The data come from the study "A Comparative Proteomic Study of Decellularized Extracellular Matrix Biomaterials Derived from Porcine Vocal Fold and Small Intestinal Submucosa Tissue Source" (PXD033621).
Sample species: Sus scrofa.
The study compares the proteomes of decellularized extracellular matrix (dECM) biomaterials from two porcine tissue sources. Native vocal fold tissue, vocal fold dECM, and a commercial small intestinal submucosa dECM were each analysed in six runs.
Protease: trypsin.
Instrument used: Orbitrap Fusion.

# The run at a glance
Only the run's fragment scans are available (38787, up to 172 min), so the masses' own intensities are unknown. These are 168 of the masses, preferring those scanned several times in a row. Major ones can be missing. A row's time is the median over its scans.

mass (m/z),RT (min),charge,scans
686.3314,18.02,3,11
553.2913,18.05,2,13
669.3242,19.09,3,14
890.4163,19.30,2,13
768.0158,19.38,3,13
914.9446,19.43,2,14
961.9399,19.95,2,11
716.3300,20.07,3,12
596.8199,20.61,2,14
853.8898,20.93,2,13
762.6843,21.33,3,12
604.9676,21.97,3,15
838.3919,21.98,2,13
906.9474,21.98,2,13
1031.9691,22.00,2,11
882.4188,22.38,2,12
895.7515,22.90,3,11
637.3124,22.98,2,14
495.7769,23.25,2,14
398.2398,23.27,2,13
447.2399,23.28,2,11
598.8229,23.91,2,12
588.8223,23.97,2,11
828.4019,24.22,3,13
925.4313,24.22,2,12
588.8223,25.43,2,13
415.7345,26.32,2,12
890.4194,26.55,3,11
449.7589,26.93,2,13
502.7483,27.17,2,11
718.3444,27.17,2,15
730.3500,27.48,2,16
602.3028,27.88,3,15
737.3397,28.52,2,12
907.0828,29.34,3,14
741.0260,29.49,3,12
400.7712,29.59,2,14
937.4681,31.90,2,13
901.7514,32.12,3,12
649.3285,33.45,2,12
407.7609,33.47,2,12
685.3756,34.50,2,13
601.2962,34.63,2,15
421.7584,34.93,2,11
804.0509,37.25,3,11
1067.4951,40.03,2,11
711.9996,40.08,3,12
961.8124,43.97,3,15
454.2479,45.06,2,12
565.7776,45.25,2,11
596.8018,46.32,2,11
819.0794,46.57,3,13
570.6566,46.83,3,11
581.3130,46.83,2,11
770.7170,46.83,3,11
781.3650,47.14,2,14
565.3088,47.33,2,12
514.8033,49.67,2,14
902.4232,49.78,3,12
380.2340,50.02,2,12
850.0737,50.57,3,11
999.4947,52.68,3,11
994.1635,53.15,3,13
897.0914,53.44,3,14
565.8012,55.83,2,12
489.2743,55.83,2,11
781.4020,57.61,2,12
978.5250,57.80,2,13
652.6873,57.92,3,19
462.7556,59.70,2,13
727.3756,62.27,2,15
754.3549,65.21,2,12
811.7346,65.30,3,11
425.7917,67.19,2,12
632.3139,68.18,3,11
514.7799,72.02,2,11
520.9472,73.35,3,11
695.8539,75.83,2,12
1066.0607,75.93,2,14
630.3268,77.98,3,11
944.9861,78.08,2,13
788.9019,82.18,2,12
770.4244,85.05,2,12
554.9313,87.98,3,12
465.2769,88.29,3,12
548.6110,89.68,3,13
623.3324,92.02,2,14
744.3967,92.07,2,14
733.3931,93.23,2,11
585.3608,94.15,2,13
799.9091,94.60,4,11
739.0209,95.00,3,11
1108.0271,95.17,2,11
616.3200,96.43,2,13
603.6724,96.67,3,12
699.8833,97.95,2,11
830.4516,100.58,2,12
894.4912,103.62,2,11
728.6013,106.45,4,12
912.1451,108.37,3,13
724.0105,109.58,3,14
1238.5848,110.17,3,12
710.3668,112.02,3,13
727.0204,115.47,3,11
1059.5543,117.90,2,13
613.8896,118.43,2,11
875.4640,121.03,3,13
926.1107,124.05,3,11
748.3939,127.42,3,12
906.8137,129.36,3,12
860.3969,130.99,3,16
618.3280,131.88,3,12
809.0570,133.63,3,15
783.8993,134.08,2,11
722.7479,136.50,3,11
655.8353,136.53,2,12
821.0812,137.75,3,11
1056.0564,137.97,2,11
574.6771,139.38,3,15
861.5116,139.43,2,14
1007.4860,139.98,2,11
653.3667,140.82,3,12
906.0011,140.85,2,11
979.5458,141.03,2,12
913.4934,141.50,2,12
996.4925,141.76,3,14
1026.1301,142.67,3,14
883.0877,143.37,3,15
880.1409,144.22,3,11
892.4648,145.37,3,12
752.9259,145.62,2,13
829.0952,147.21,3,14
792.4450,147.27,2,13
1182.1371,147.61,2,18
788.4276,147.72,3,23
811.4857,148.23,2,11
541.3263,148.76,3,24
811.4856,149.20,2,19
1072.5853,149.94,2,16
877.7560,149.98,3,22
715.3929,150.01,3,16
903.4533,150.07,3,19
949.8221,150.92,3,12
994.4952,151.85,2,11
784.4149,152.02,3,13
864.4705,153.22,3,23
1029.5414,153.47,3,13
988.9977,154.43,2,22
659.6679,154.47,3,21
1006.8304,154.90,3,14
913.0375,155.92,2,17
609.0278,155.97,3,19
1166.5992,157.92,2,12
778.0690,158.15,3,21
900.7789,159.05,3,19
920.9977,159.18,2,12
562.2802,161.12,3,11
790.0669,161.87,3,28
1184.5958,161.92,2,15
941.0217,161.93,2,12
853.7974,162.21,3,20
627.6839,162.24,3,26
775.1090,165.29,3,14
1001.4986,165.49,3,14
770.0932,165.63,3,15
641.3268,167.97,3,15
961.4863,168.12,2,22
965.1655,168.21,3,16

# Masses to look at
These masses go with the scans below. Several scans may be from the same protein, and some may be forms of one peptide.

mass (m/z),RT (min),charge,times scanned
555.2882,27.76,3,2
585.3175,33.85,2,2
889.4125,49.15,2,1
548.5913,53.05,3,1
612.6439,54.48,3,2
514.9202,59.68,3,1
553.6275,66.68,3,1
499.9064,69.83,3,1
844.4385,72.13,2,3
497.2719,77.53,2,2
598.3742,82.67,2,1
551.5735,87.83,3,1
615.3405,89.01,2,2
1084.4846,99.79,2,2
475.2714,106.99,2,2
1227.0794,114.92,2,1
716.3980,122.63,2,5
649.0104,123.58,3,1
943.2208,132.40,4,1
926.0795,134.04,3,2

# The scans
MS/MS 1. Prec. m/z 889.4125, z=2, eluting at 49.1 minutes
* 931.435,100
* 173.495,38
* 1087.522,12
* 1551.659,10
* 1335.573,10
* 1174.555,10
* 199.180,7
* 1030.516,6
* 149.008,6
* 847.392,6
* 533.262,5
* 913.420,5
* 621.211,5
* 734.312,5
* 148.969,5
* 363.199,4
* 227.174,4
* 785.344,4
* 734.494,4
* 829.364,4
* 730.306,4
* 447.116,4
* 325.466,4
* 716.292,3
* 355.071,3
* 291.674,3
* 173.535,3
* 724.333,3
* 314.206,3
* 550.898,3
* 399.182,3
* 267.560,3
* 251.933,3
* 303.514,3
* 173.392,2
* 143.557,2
Interpreted peaks: 533.262 y4; 931.435 y8; 1030.516 y9; 1087.522 y10; 1174.555 y11; 1335.573 y12; 1551.659 y14; 227.174 b2; 314.206 b3; 847.392 b8; 913.420 y8-H2O; 730.306 b7-H2O; 829.364 b8-H2O; 199.180 a2
Peptide call: LLSEC(cm)SGVPSDVQEEK - near certain, 99%

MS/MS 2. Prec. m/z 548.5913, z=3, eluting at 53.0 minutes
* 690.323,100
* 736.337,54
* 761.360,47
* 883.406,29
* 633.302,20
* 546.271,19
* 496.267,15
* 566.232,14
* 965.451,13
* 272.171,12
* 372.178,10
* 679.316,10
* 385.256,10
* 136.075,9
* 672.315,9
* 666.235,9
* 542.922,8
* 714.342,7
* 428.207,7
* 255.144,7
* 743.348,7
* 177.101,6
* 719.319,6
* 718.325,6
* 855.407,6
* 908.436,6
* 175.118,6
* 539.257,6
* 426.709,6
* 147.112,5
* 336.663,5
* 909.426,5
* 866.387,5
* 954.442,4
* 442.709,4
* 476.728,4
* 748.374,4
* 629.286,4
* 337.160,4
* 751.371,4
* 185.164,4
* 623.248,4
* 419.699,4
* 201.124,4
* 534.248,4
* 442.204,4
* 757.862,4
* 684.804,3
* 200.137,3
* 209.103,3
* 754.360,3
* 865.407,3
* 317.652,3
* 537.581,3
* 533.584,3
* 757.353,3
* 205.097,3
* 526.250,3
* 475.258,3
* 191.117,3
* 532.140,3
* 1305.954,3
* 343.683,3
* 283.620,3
Interpreted peaks: 175.118 y1; 272.171 y2; 385.256 y3; 546.271 y4; 633.302 y5; 690.323 y6; 761.360 y7; 908.436 y8; 965.451 y9; 209.103 b2; 566.232 b5; 283.620 b5²⁺; 679.316 b6; 736.337 b7; 883.406 b8; 442.204 b8²⁺; 954.442 b9; 255.144 y2-NH3; 672.315 y6-H2O; 336.663 y6-H2O²⁺; 743.348 y7-H2O; 372.178 y7-H2O²⁺; 866.387 b8-NH3; 855.407 a8; 177.101 internal GF-CO; 205.097 internal GF
Peptide call: AHNQDLGFAGSC(cm)LPR - near certain, 98%

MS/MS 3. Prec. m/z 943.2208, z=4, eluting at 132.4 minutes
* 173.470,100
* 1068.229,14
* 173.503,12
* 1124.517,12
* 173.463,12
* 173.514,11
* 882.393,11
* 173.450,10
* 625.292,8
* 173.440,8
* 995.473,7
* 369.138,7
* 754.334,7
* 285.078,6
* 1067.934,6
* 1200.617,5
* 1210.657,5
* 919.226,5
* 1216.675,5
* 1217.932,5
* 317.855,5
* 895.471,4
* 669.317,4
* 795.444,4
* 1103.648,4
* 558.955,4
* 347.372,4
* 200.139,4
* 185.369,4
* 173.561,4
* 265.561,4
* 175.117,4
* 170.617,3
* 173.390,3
Interpreted peaks: 175.117 y1; 625.292 y5; 754.334 y6; 882.393 y7; 995.473 y8; 1124.517 y9; 895.471 b16²⁺; 1200.617 b22-H2O²⁺
Peptide call: LSELEDLLPSRPEVPNIIGDTEEVELQEFDSTR - toss-up, 60%

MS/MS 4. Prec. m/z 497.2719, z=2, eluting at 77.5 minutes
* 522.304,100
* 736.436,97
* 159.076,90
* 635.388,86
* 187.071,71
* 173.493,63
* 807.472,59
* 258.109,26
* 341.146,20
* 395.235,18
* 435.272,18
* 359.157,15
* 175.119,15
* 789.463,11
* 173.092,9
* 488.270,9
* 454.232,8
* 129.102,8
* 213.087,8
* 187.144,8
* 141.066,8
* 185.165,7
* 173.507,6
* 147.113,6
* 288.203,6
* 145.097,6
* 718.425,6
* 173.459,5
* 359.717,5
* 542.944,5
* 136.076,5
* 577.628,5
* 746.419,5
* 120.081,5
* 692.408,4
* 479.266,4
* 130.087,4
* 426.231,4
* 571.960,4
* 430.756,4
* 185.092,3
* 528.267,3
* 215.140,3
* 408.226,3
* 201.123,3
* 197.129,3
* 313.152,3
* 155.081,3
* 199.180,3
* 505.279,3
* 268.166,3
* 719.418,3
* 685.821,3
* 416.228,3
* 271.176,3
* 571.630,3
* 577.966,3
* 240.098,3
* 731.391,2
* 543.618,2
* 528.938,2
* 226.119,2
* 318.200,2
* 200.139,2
Interpreted peaks: 175.119 y1; 288.203 y2; 435.272 y3; 522.304 y4; 635.388 y5; 318.200 y5²⁺; 736.436 y6; 807.472 y7; 187.071 b2; 258.109 b3; 359.157 b4; 271.176 y2-NH3; 505.279 y4-NH3; 718.425 y6-H2O; 359.717 y6-H2O²⁺; 789.463 y7-H2O; 395.235 y7-H2O²⁺; 430.756 y8-H2O²⁺; 240.098 b3-H2O; 341.146 b4-H2O; 454.232 b5-H2O; 159.076 a2; 488.270 parent-H2O²⁺; 145.097 internal AT-CO; 155.081 internal AT-H2O; 173.092 internal AT; 187.144 internal TL-CO; 197.129 internal TL-H2O; 201.123 internal LS; 215.140 internal TL; 120.081 Imm-F
Peptide call: DAATLSFLR - near certain, 99%

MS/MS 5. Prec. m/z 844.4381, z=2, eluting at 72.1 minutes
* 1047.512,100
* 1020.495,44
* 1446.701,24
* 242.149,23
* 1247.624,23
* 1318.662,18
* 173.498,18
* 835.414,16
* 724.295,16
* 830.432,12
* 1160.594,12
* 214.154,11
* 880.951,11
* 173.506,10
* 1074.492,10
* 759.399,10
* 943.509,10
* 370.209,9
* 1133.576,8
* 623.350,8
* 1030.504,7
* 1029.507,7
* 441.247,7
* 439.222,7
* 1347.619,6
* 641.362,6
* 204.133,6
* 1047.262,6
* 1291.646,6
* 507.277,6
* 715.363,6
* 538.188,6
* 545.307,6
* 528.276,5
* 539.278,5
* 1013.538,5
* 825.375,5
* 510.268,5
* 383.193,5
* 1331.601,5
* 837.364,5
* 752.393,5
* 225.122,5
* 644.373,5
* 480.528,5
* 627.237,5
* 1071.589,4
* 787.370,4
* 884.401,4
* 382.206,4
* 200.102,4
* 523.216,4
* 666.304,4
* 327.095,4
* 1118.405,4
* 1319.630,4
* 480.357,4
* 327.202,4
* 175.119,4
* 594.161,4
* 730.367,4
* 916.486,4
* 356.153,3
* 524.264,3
Interpreted peaks: 523.216 y4; 724.295 y6; 837.364 y7; 1047.512 y9; 524.264 y9²⁺; 1160.594 y10; 1247.624 y11; 1318.662 y12; 1446.701 y13; 242.149 b2; 370.209 b3; 441.247 b4; 528.276 b5; 641.362 b6; 1029.507 y9-H2O; 1030.504 y9-NH3; 715.363 y13-NH3²⁺; 225.122 b2-NH3; 510.268 b5-H2O; 623.350 b6-H2O; 214.154 a2; 200.102 internal QA
Peptide call: LQQASLPLLSNTNC(cm)K - near certain, 99%
Further peaks fit a co-eluting peptide: VLNASAIPEGQFIDSK, charge 2, m/z 844.95; its peaks: 327.202 b3; 1020.495 y9; 1133.576 y10; 1291.646 y12

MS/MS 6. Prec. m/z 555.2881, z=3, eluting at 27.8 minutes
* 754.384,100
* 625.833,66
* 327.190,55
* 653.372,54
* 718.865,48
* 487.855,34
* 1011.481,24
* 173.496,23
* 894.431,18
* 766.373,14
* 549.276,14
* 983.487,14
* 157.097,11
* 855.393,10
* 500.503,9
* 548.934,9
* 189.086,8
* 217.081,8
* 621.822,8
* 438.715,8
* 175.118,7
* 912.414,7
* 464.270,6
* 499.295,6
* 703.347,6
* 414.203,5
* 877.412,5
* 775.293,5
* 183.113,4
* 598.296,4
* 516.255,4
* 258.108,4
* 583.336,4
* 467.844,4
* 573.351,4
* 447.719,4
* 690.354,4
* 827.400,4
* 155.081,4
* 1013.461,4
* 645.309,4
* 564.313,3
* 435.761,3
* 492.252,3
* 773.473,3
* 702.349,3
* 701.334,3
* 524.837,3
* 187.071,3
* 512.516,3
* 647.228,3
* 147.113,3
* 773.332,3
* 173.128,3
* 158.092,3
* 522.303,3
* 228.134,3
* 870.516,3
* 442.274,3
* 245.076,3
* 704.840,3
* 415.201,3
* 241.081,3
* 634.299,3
Interpreted peaks: no ion series assigned
Peptide call: none found

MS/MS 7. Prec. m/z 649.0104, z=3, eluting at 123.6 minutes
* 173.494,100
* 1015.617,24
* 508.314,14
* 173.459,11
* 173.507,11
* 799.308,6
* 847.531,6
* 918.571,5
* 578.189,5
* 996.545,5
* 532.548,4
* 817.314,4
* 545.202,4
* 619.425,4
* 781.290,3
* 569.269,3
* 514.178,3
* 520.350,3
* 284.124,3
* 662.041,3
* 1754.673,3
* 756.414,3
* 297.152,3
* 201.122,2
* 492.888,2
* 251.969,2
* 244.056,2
Interpreted peaks: 520.350 y4; 619.425 y5; 847.531 y7; 918.571 y8; 1015.617 y9; 508.314 y9²⁺; 817.314 b8; 514.178 b5-H2O; 799.308 b8-H2O; 284.124 internal PAD
Peptide call: EGDETPTSIPADIVFIIK - very likely, 90%

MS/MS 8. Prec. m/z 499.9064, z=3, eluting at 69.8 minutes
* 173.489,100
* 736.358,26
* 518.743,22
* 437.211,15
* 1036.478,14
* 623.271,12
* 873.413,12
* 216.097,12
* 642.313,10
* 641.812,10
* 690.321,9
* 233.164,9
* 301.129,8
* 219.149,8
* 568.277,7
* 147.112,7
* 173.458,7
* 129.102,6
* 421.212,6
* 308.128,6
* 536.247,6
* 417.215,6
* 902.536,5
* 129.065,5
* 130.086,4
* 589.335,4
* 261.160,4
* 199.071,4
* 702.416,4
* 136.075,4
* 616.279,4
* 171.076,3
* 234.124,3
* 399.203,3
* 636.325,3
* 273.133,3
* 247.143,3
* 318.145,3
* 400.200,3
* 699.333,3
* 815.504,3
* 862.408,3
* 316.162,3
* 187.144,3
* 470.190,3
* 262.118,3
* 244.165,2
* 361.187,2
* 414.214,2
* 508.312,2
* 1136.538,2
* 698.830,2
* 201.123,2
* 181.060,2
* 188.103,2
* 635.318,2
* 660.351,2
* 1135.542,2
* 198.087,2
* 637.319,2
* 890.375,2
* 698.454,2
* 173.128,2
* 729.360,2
Interpreted peaks: 147.112 y1; 308.128 y2; 421.212 y3; 623.271 y5; 736.358 y6; 873.413 y7; 437.211 y7²⁺; 1036.478 y8; 518.743 y8²⁺; 1135.542 y9; 568.277 y9²⁺; 641.812 y10²⁺; 698.830 y11²⁺; 216.097 b2; 129.102 y1-H2O; 130.086 y1-NH3; 690.321 y11-NH3²⁺; 198.087 b2-H2O; 199.071 b2-NH3; 188.103 a2; 173.128 internal LS-CO; 201.123 internal LS; 219.149 internal FV-CO; 234.124 internal NF-CO; 247.143 internal FV; 262.118 internal NF; 273.133 internal YH-CO; 301.129 internal YH; 361.187 internal NFV; 400.200 internal VYH; 414.214 internal YHL; 136.075 Imm-Y; 642.313 y10²⁺ iso1; 699.333 y11²⁺ iso1; 1136.538 y9 iso1
Peptide call: TNFVYHLSDLC(cm)K - near certain, 99%

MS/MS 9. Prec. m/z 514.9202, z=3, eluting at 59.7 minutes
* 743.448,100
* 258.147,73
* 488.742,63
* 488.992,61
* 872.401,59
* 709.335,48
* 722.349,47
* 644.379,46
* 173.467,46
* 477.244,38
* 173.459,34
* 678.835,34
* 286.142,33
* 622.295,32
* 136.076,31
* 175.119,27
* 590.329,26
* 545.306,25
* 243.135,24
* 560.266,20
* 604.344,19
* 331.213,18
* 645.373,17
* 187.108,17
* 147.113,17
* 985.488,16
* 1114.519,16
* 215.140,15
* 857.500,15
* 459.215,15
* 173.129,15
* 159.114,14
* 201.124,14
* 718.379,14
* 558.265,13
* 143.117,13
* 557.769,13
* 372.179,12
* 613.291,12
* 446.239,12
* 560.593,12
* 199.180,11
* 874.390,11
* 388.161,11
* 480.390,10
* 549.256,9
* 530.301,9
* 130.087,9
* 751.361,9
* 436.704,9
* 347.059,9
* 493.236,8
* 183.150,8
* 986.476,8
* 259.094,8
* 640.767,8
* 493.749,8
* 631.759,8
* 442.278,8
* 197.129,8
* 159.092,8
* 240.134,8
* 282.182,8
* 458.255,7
Interpreted peaks: 175.119 y1; 622.295 y5; 709.335 y6; 872.401 y7; 436.704 y7²⁺; 985.488 y8; 493.236 y8²⁺; 1114.519 y9; 557.769 y9²⁺; 678.835 y11²⁺; 722.349 y12²⁺; 187.108 b2; 549.256 y9-NH3²⁺; 613.291 y10-H2O²⁺; 282.182 b3-H2O; 159.114 a2; 372.179 internal LEE; 459.215 internal SLEE; 136.076 Imm-Y; 558.265 y9²⁺ iso1
Peptide call: VSLEEIYSGC(cm)TKR - near certain, 99%

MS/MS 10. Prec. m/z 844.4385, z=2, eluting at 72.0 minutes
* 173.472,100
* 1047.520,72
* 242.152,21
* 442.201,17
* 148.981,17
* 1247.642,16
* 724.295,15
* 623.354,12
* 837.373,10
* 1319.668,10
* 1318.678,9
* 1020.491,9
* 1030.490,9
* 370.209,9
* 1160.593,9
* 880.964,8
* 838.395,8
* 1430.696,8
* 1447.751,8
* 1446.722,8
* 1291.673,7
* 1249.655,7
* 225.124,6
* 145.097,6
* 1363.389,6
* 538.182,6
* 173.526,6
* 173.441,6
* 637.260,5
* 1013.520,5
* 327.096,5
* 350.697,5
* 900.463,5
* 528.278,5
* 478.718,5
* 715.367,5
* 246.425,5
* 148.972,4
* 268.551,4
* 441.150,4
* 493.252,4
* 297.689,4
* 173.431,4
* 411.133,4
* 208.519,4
Same precursor as scan 5 and at about the same time. Shared peaks include scan 5's b5, y6, y7, y9, y10, y11, y12 and y13.
Interpreted peaks: 637.260 y5; 724.295 y6; 837.373 y7; 1047.520 y9; 1160.593 y10; 1247.642 y11; 1318.678 y12; 1446.722 y13; 242.152 b2; 370.209 b3; 528.278 b5; 1030.490 y9-NH3; 715.367 y13-NH3²⁺; 225.124 b2-NH3; 623.354 b6-H2O; 1249.655 b12-NH3
Peptide call: LQQASLPLLSNTNC(cm)K - near certain, 99%

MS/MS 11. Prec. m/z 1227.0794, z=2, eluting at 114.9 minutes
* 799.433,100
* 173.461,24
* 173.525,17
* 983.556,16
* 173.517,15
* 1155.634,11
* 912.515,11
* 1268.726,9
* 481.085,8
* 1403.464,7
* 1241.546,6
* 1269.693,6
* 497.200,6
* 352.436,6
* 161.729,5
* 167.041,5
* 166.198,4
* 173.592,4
Interpreted peaks: 799.433 y7; 912.515 y8; 983.556 y9; 1155.634 y11; 1268.726 y12
Peptide call: ASC(cm)SDSEFTQALTAALPPESLTR - toss-up, 60%

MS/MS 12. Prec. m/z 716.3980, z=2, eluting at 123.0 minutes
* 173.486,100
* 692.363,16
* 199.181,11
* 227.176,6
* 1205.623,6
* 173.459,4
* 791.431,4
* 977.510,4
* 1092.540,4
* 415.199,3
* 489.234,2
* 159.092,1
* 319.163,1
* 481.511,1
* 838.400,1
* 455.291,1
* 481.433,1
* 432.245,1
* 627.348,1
Interpreted peaks: 1092.540 y8; 1205.623 y9; 227.176 b2; 199.181 a2
Peptide call: LLLC(cm)EEKIREK - toss-up, 60%

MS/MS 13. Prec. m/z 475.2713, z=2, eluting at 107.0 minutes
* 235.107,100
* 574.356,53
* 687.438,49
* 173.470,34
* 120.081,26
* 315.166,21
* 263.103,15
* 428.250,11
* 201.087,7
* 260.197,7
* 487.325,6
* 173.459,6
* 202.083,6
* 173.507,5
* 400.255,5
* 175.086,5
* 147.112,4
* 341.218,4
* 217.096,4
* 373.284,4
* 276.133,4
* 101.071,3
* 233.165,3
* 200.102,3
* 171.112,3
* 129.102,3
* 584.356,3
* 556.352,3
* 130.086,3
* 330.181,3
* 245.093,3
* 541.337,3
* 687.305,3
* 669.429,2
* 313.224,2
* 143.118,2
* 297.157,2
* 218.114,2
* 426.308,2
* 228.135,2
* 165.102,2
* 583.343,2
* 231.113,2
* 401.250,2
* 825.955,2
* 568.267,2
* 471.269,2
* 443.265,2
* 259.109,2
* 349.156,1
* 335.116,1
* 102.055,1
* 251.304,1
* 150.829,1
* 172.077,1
Interpreted peaks: 147.112 y1; 260.197 y2; 373.284 y3; 487.325 y4; 574.356 y5; 687.438 y6; 263.103 b2; 129.102 y1-H2O; 130.086 y1-NH3; 556.352 y5-H2O; 669.429 y6-H2O; 245.093 b2-H2O; 235.107 a2; 202.083 internal SN; 228.135 internal NL; 297.157 internal ISN-H2O; 315.166 internal ISN; 341.218 internal NLL; 428.250 internal ISNL; 120.081 Imm-F
Peptide call: DFISNLLK - near certain, 99%

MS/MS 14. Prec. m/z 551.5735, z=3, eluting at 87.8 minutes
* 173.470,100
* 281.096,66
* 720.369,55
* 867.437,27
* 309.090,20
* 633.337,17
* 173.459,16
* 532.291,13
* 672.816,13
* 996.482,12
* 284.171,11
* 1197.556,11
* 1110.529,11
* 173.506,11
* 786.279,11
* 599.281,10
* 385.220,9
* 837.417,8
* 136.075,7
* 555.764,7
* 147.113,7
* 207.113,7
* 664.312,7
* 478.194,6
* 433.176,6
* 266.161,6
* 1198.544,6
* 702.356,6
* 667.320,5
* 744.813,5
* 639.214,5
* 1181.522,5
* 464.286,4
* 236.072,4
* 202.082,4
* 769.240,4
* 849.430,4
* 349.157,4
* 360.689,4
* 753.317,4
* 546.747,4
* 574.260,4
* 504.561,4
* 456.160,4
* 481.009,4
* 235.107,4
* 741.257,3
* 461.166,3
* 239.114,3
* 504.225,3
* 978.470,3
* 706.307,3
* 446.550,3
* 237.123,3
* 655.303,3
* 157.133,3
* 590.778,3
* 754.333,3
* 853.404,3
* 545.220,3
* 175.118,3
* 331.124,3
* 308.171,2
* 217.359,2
Interpreted peaks: 147.113 y1; 284.171 y2; 385.220 y3; 532.291 y4; 633.337 y5; 720.369 y6; 360.689 y6²⁺; 867.437 y7; 996.482 y8; 1110.529 y9; 555.764 y9²⁺; 1197.556 y10; 599.281 y10²⁺; 672.816 y11²⁺; 753.317 y12²⁺; 309.090 b2; 456.160 b3; 786.279 b6; 266.161 y2-H2O; 308.171 y5-H2O²⁺; 702.356 y6-H2O; 849.430 y7-H2O; 978.470 y8-H2O; 281.096 a2; 202.082 internal SN; 207.113 internal FS-CO; 235.107 internal FS; 239.114 internal TH; 331.124 internal SNE; 478.194 internal FSNE
Peptide call: FC(cm)FSNEFSTFTHK - near certain, 99%

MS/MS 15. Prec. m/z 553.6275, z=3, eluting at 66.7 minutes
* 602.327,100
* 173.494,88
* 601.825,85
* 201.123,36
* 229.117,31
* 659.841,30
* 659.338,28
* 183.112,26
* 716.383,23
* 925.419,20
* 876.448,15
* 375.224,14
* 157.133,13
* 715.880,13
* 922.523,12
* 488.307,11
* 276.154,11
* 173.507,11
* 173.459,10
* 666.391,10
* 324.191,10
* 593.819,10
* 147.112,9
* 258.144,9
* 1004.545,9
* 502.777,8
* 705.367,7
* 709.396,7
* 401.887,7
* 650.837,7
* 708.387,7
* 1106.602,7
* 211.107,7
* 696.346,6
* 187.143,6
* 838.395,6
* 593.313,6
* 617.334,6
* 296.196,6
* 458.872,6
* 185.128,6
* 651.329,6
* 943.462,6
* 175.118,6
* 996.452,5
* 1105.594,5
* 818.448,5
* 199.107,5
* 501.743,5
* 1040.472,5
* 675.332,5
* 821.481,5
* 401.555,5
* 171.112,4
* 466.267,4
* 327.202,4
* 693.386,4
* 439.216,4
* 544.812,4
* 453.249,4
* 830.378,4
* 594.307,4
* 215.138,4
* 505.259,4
Interpreted peaks: 147.112 y1; 276.154 y2; 375.224 y3; 488.307 y4; 876.448 y7; 1004.545 y8; 502.777 y8²⁺; 1105.594 y9; 601.825 y10²⁺; 659.338 y11²⁺; 715.880 y12²⁺; 229.117 b2; 258.144 y2-H2O; 593.313 y10-NH3²⁺; 211.107 b2-H2O; 324.191 b3-H2O; 439.216 b4-H2O; 1040.472 b9-H2O; 201.123 a2; 327.202 internal PTK; 602.327 y10²⁺ iso1; 659.841 y11²⁺ iso1; 1106.602 y9 iso1
Peptide call: EVIDPTKC(cm)NLLVEK - near certain, 99%

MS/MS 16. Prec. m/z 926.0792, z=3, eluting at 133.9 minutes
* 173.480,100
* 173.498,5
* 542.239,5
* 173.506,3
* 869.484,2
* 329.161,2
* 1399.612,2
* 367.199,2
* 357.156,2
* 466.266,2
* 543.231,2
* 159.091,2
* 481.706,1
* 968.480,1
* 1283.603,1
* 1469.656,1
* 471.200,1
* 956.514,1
Interpreted peaks: 367.199 y3; 466.266 y4; 1283.603 y12; 1469.656 y14; 357.156 b3; 471.200 b4; 542.239 b5; 329.161 a3; 159.091 Imm-W
Peptide call: (ac)-AGWNAYIDNLM(ox)ADGTC(cm)QDAAIVGYK - very likely, 90%

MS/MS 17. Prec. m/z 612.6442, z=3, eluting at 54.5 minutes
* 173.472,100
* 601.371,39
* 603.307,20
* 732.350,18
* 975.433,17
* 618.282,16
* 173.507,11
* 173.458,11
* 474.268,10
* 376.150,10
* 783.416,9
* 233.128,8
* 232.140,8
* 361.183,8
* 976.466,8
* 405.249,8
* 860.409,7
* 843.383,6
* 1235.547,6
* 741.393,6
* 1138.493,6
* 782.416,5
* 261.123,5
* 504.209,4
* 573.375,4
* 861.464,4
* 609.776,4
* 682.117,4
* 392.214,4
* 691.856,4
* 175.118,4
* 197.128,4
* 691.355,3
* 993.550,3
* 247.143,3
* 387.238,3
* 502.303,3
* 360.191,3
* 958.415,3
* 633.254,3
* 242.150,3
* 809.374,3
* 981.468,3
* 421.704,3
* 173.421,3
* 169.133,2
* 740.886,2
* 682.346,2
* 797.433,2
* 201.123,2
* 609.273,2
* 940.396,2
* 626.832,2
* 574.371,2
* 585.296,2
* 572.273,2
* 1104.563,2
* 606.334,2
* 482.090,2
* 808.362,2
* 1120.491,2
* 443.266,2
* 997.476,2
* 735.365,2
Interpreted peaks: 175.118 y1; 232.140 y2; 361.183 y3; 474.268 y4; 603.307 y5; 732.350 y6; 860.409 y7; 975.433 y8; 1138.493 y9; 1235.547 y10; 618.282 y10²⁺; 405.249 b3; 502.303 b4; 601.371 b5; 1104.563 b9; 585.296 y5-H2O; 843.383 y7-NH3; 421.704 y7-H2O²⁺; 958.415 y8-NH3; 1120.491 y9-H2O; 609.273 y10-H2O²⁺; 387.238 b3-H2O; 573.375 a5; 169.133 internal PV-CO; 197.128 internal PV; 233.128 internal YP-CO; 261.123 internal YP; 360.191 internal YPV; 376.150 internal PYD; 504.209 internal PYDQ; 572.273 internal PVPYD; 633.254 internal PYDQE
Peptide call: KIYPVPYDQEELEGR - near certain, 99%

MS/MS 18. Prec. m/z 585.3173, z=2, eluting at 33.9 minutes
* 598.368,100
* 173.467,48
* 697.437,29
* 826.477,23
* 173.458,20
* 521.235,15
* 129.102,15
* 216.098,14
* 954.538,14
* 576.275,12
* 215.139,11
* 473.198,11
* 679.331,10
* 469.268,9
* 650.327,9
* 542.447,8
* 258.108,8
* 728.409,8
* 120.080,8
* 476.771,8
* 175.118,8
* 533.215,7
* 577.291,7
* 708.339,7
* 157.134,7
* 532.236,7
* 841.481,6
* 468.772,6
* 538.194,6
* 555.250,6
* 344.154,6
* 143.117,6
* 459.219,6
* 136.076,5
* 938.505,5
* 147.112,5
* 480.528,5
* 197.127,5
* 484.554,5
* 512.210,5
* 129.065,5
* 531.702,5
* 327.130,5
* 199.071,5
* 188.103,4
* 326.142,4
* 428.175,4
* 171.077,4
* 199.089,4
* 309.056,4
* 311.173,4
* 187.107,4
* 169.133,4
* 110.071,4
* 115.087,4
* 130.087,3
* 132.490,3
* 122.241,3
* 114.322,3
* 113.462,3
Interpreted peaks: 175.118 y1; 598.368 y5; 697.437 y6; 826.477 y7; 954.538 y8; 216.098 b2; 344.154 b3; 473.198 b4; 468.772 y8-H2O²⁺; 199.071 b2-NH3; 326.142 b3-H2O; 327.130 b3-NH3; 188.103 a2; 169.133 internal VP-CO; 197.127 internal VP; 258.108 internal QE; 311.173 internal PVN
Peptide call: TNQEVPVNIR - near certain, 99%

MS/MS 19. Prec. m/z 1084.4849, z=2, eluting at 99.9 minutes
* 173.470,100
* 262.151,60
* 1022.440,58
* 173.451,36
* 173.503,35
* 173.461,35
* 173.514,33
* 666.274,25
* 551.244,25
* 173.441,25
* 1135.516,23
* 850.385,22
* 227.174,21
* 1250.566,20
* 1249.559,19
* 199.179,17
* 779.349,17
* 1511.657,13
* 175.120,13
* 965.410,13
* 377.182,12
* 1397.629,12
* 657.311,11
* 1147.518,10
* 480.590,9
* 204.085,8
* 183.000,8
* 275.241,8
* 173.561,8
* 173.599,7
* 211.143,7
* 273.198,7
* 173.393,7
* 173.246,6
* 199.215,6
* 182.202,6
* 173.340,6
Interpreted peaks: no ion series assigned
Peptide call: unassigned

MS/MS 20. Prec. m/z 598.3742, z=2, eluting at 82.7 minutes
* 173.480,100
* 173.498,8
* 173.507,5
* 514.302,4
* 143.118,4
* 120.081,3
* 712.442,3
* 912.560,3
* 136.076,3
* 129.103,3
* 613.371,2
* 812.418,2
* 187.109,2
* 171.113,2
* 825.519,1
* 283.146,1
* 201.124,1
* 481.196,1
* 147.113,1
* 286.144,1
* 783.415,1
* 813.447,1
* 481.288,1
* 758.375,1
Interpreted peaks: 147.113 y1; 514.302 y6; 613.371 y7; 712.442 y8; 825.519 y9; 912.560 y10; 171.113 b2; 129.103 y1-H2O; 143.118 a2
Peptide call: LGLSLVVPGGGVK - very likely, 90%

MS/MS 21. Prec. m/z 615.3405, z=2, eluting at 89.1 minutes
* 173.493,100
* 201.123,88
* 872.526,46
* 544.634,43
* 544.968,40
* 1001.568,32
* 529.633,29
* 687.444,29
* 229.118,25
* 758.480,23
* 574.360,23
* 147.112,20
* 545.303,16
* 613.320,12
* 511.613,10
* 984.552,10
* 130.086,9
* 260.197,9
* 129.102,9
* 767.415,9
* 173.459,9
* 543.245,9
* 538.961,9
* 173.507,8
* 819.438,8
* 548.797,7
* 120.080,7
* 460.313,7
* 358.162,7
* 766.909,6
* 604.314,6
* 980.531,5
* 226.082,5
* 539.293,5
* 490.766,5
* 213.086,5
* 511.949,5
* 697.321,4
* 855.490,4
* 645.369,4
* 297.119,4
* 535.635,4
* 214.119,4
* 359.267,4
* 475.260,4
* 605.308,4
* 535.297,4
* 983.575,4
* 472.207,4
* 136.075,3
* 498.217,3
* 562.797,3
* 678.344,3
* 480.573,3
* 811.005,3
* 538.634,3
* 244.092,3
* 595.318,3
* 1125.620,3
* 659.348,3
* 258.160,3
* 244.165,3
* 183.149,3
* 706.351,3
Interpreted peaks: 147.112 y1; 260.197 y2; 359.267 y3; 460.313 y4; 574.360 y5; 687.444 y6; 758.480 y7; 872.526 y8; 1001.568 y9; 229.118 b2; 358.162 b3; 472.207 b4; 543.245 b5; 129.102 y1-H2O; 130.086 y1-NH3; 855.490 y8-NH3; 984.552 y9-NH3; 201.123 a2; 226.082 internal EN-H2O; 244.092 internal EN
Peptide call: DLENALNTVIK - near certain, 99%

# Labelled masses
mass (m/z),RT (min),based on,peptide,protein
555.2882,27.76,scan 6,unlabelled,-
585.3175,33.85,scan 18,TNQEVPVNIR,CNDP2
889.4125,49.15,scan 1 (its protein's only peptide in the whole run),LLSEC(cm)SGVPSDVQEEK,DHFR (rests on one peptide)
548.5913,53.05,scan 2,AHNQDLGFAGSC(cm)LPR,Collagen alpha-6(IV) chain isoform 3 (A0A480QW40)
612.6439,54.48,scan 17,KIYPVPYDQEELEGR,UGT1A6
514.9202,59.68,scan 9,VSLEEIYSGC(cm)TKR,DNAJB4
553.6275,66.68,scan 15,EVIDPTKC(cm)NLLVEK,Alpha-2-HS-glycoprotein (A0A8D1EPS0)
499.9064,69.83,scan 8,TNFVYHLSDLC(cm)K,JCHAIN
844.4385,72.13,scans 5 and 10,LQQASLPLLSNTNC(cm)K,"Chymotrypsinogen A (P00766) of Bos taurus, a contaminant"
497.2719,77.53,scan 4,DAATLSFLR,UGT1A6
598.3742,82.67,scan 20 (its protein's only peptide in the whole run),LGLSLVVPGGGVK,Gamma-soluble NSF attachment protein (A0A8D1I8B4) (rests on one peptide)
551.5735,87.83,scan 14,FC(cm)FSNEFSTFTHK,TMED7
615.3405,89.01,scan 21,DLENALNTVIK,UGT1A6
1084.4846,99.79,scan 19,unlabelled,-
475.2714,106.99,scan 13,DFISNLLK,"Myosin light chain kinase, smooth muscle (A0A8D1CAG3)"
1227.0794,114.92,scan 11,ASC(cm)SDSEFTQALTAALPPESLTR (uncertain),"MICOS complex subunit MIC60 (A0A481C5P1), if the peptide is right"
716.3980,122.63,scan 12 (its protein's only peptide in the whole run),LLLC(cm)EEKIREK (uncertain),"CEP72, if the peptide is right (rests on one peptide)"
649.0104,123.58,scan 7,EGDETPTSIPADIVFIIK,DNAJB4
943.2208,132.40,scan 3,LSELEDLLPSRPEVPNIIGDTEEVELQEFDSTR (uncertain),"DNAJA2, if the peptide is right"
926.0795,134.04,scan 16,(ac)-AGWNAYIDNLM(ox)ADGTC(cm)QDAAIVGYK,PFN1

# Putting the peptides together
- Scans 4, 17 and 21: 3 peptides of glucuronosyltransferase (UGT1A6, A0A8D2A0Q9). These scans cover residues 76-90, 132-140 and 704-714 of its 815 residues.
- Scans 7 and 9: 2 peptides of DnaJ heat shock protein family (Hsp40) member B4 (DNAJB4, A0A8D0MM43). These scans cover residues 166-178 and 219-236 of its 337 residues.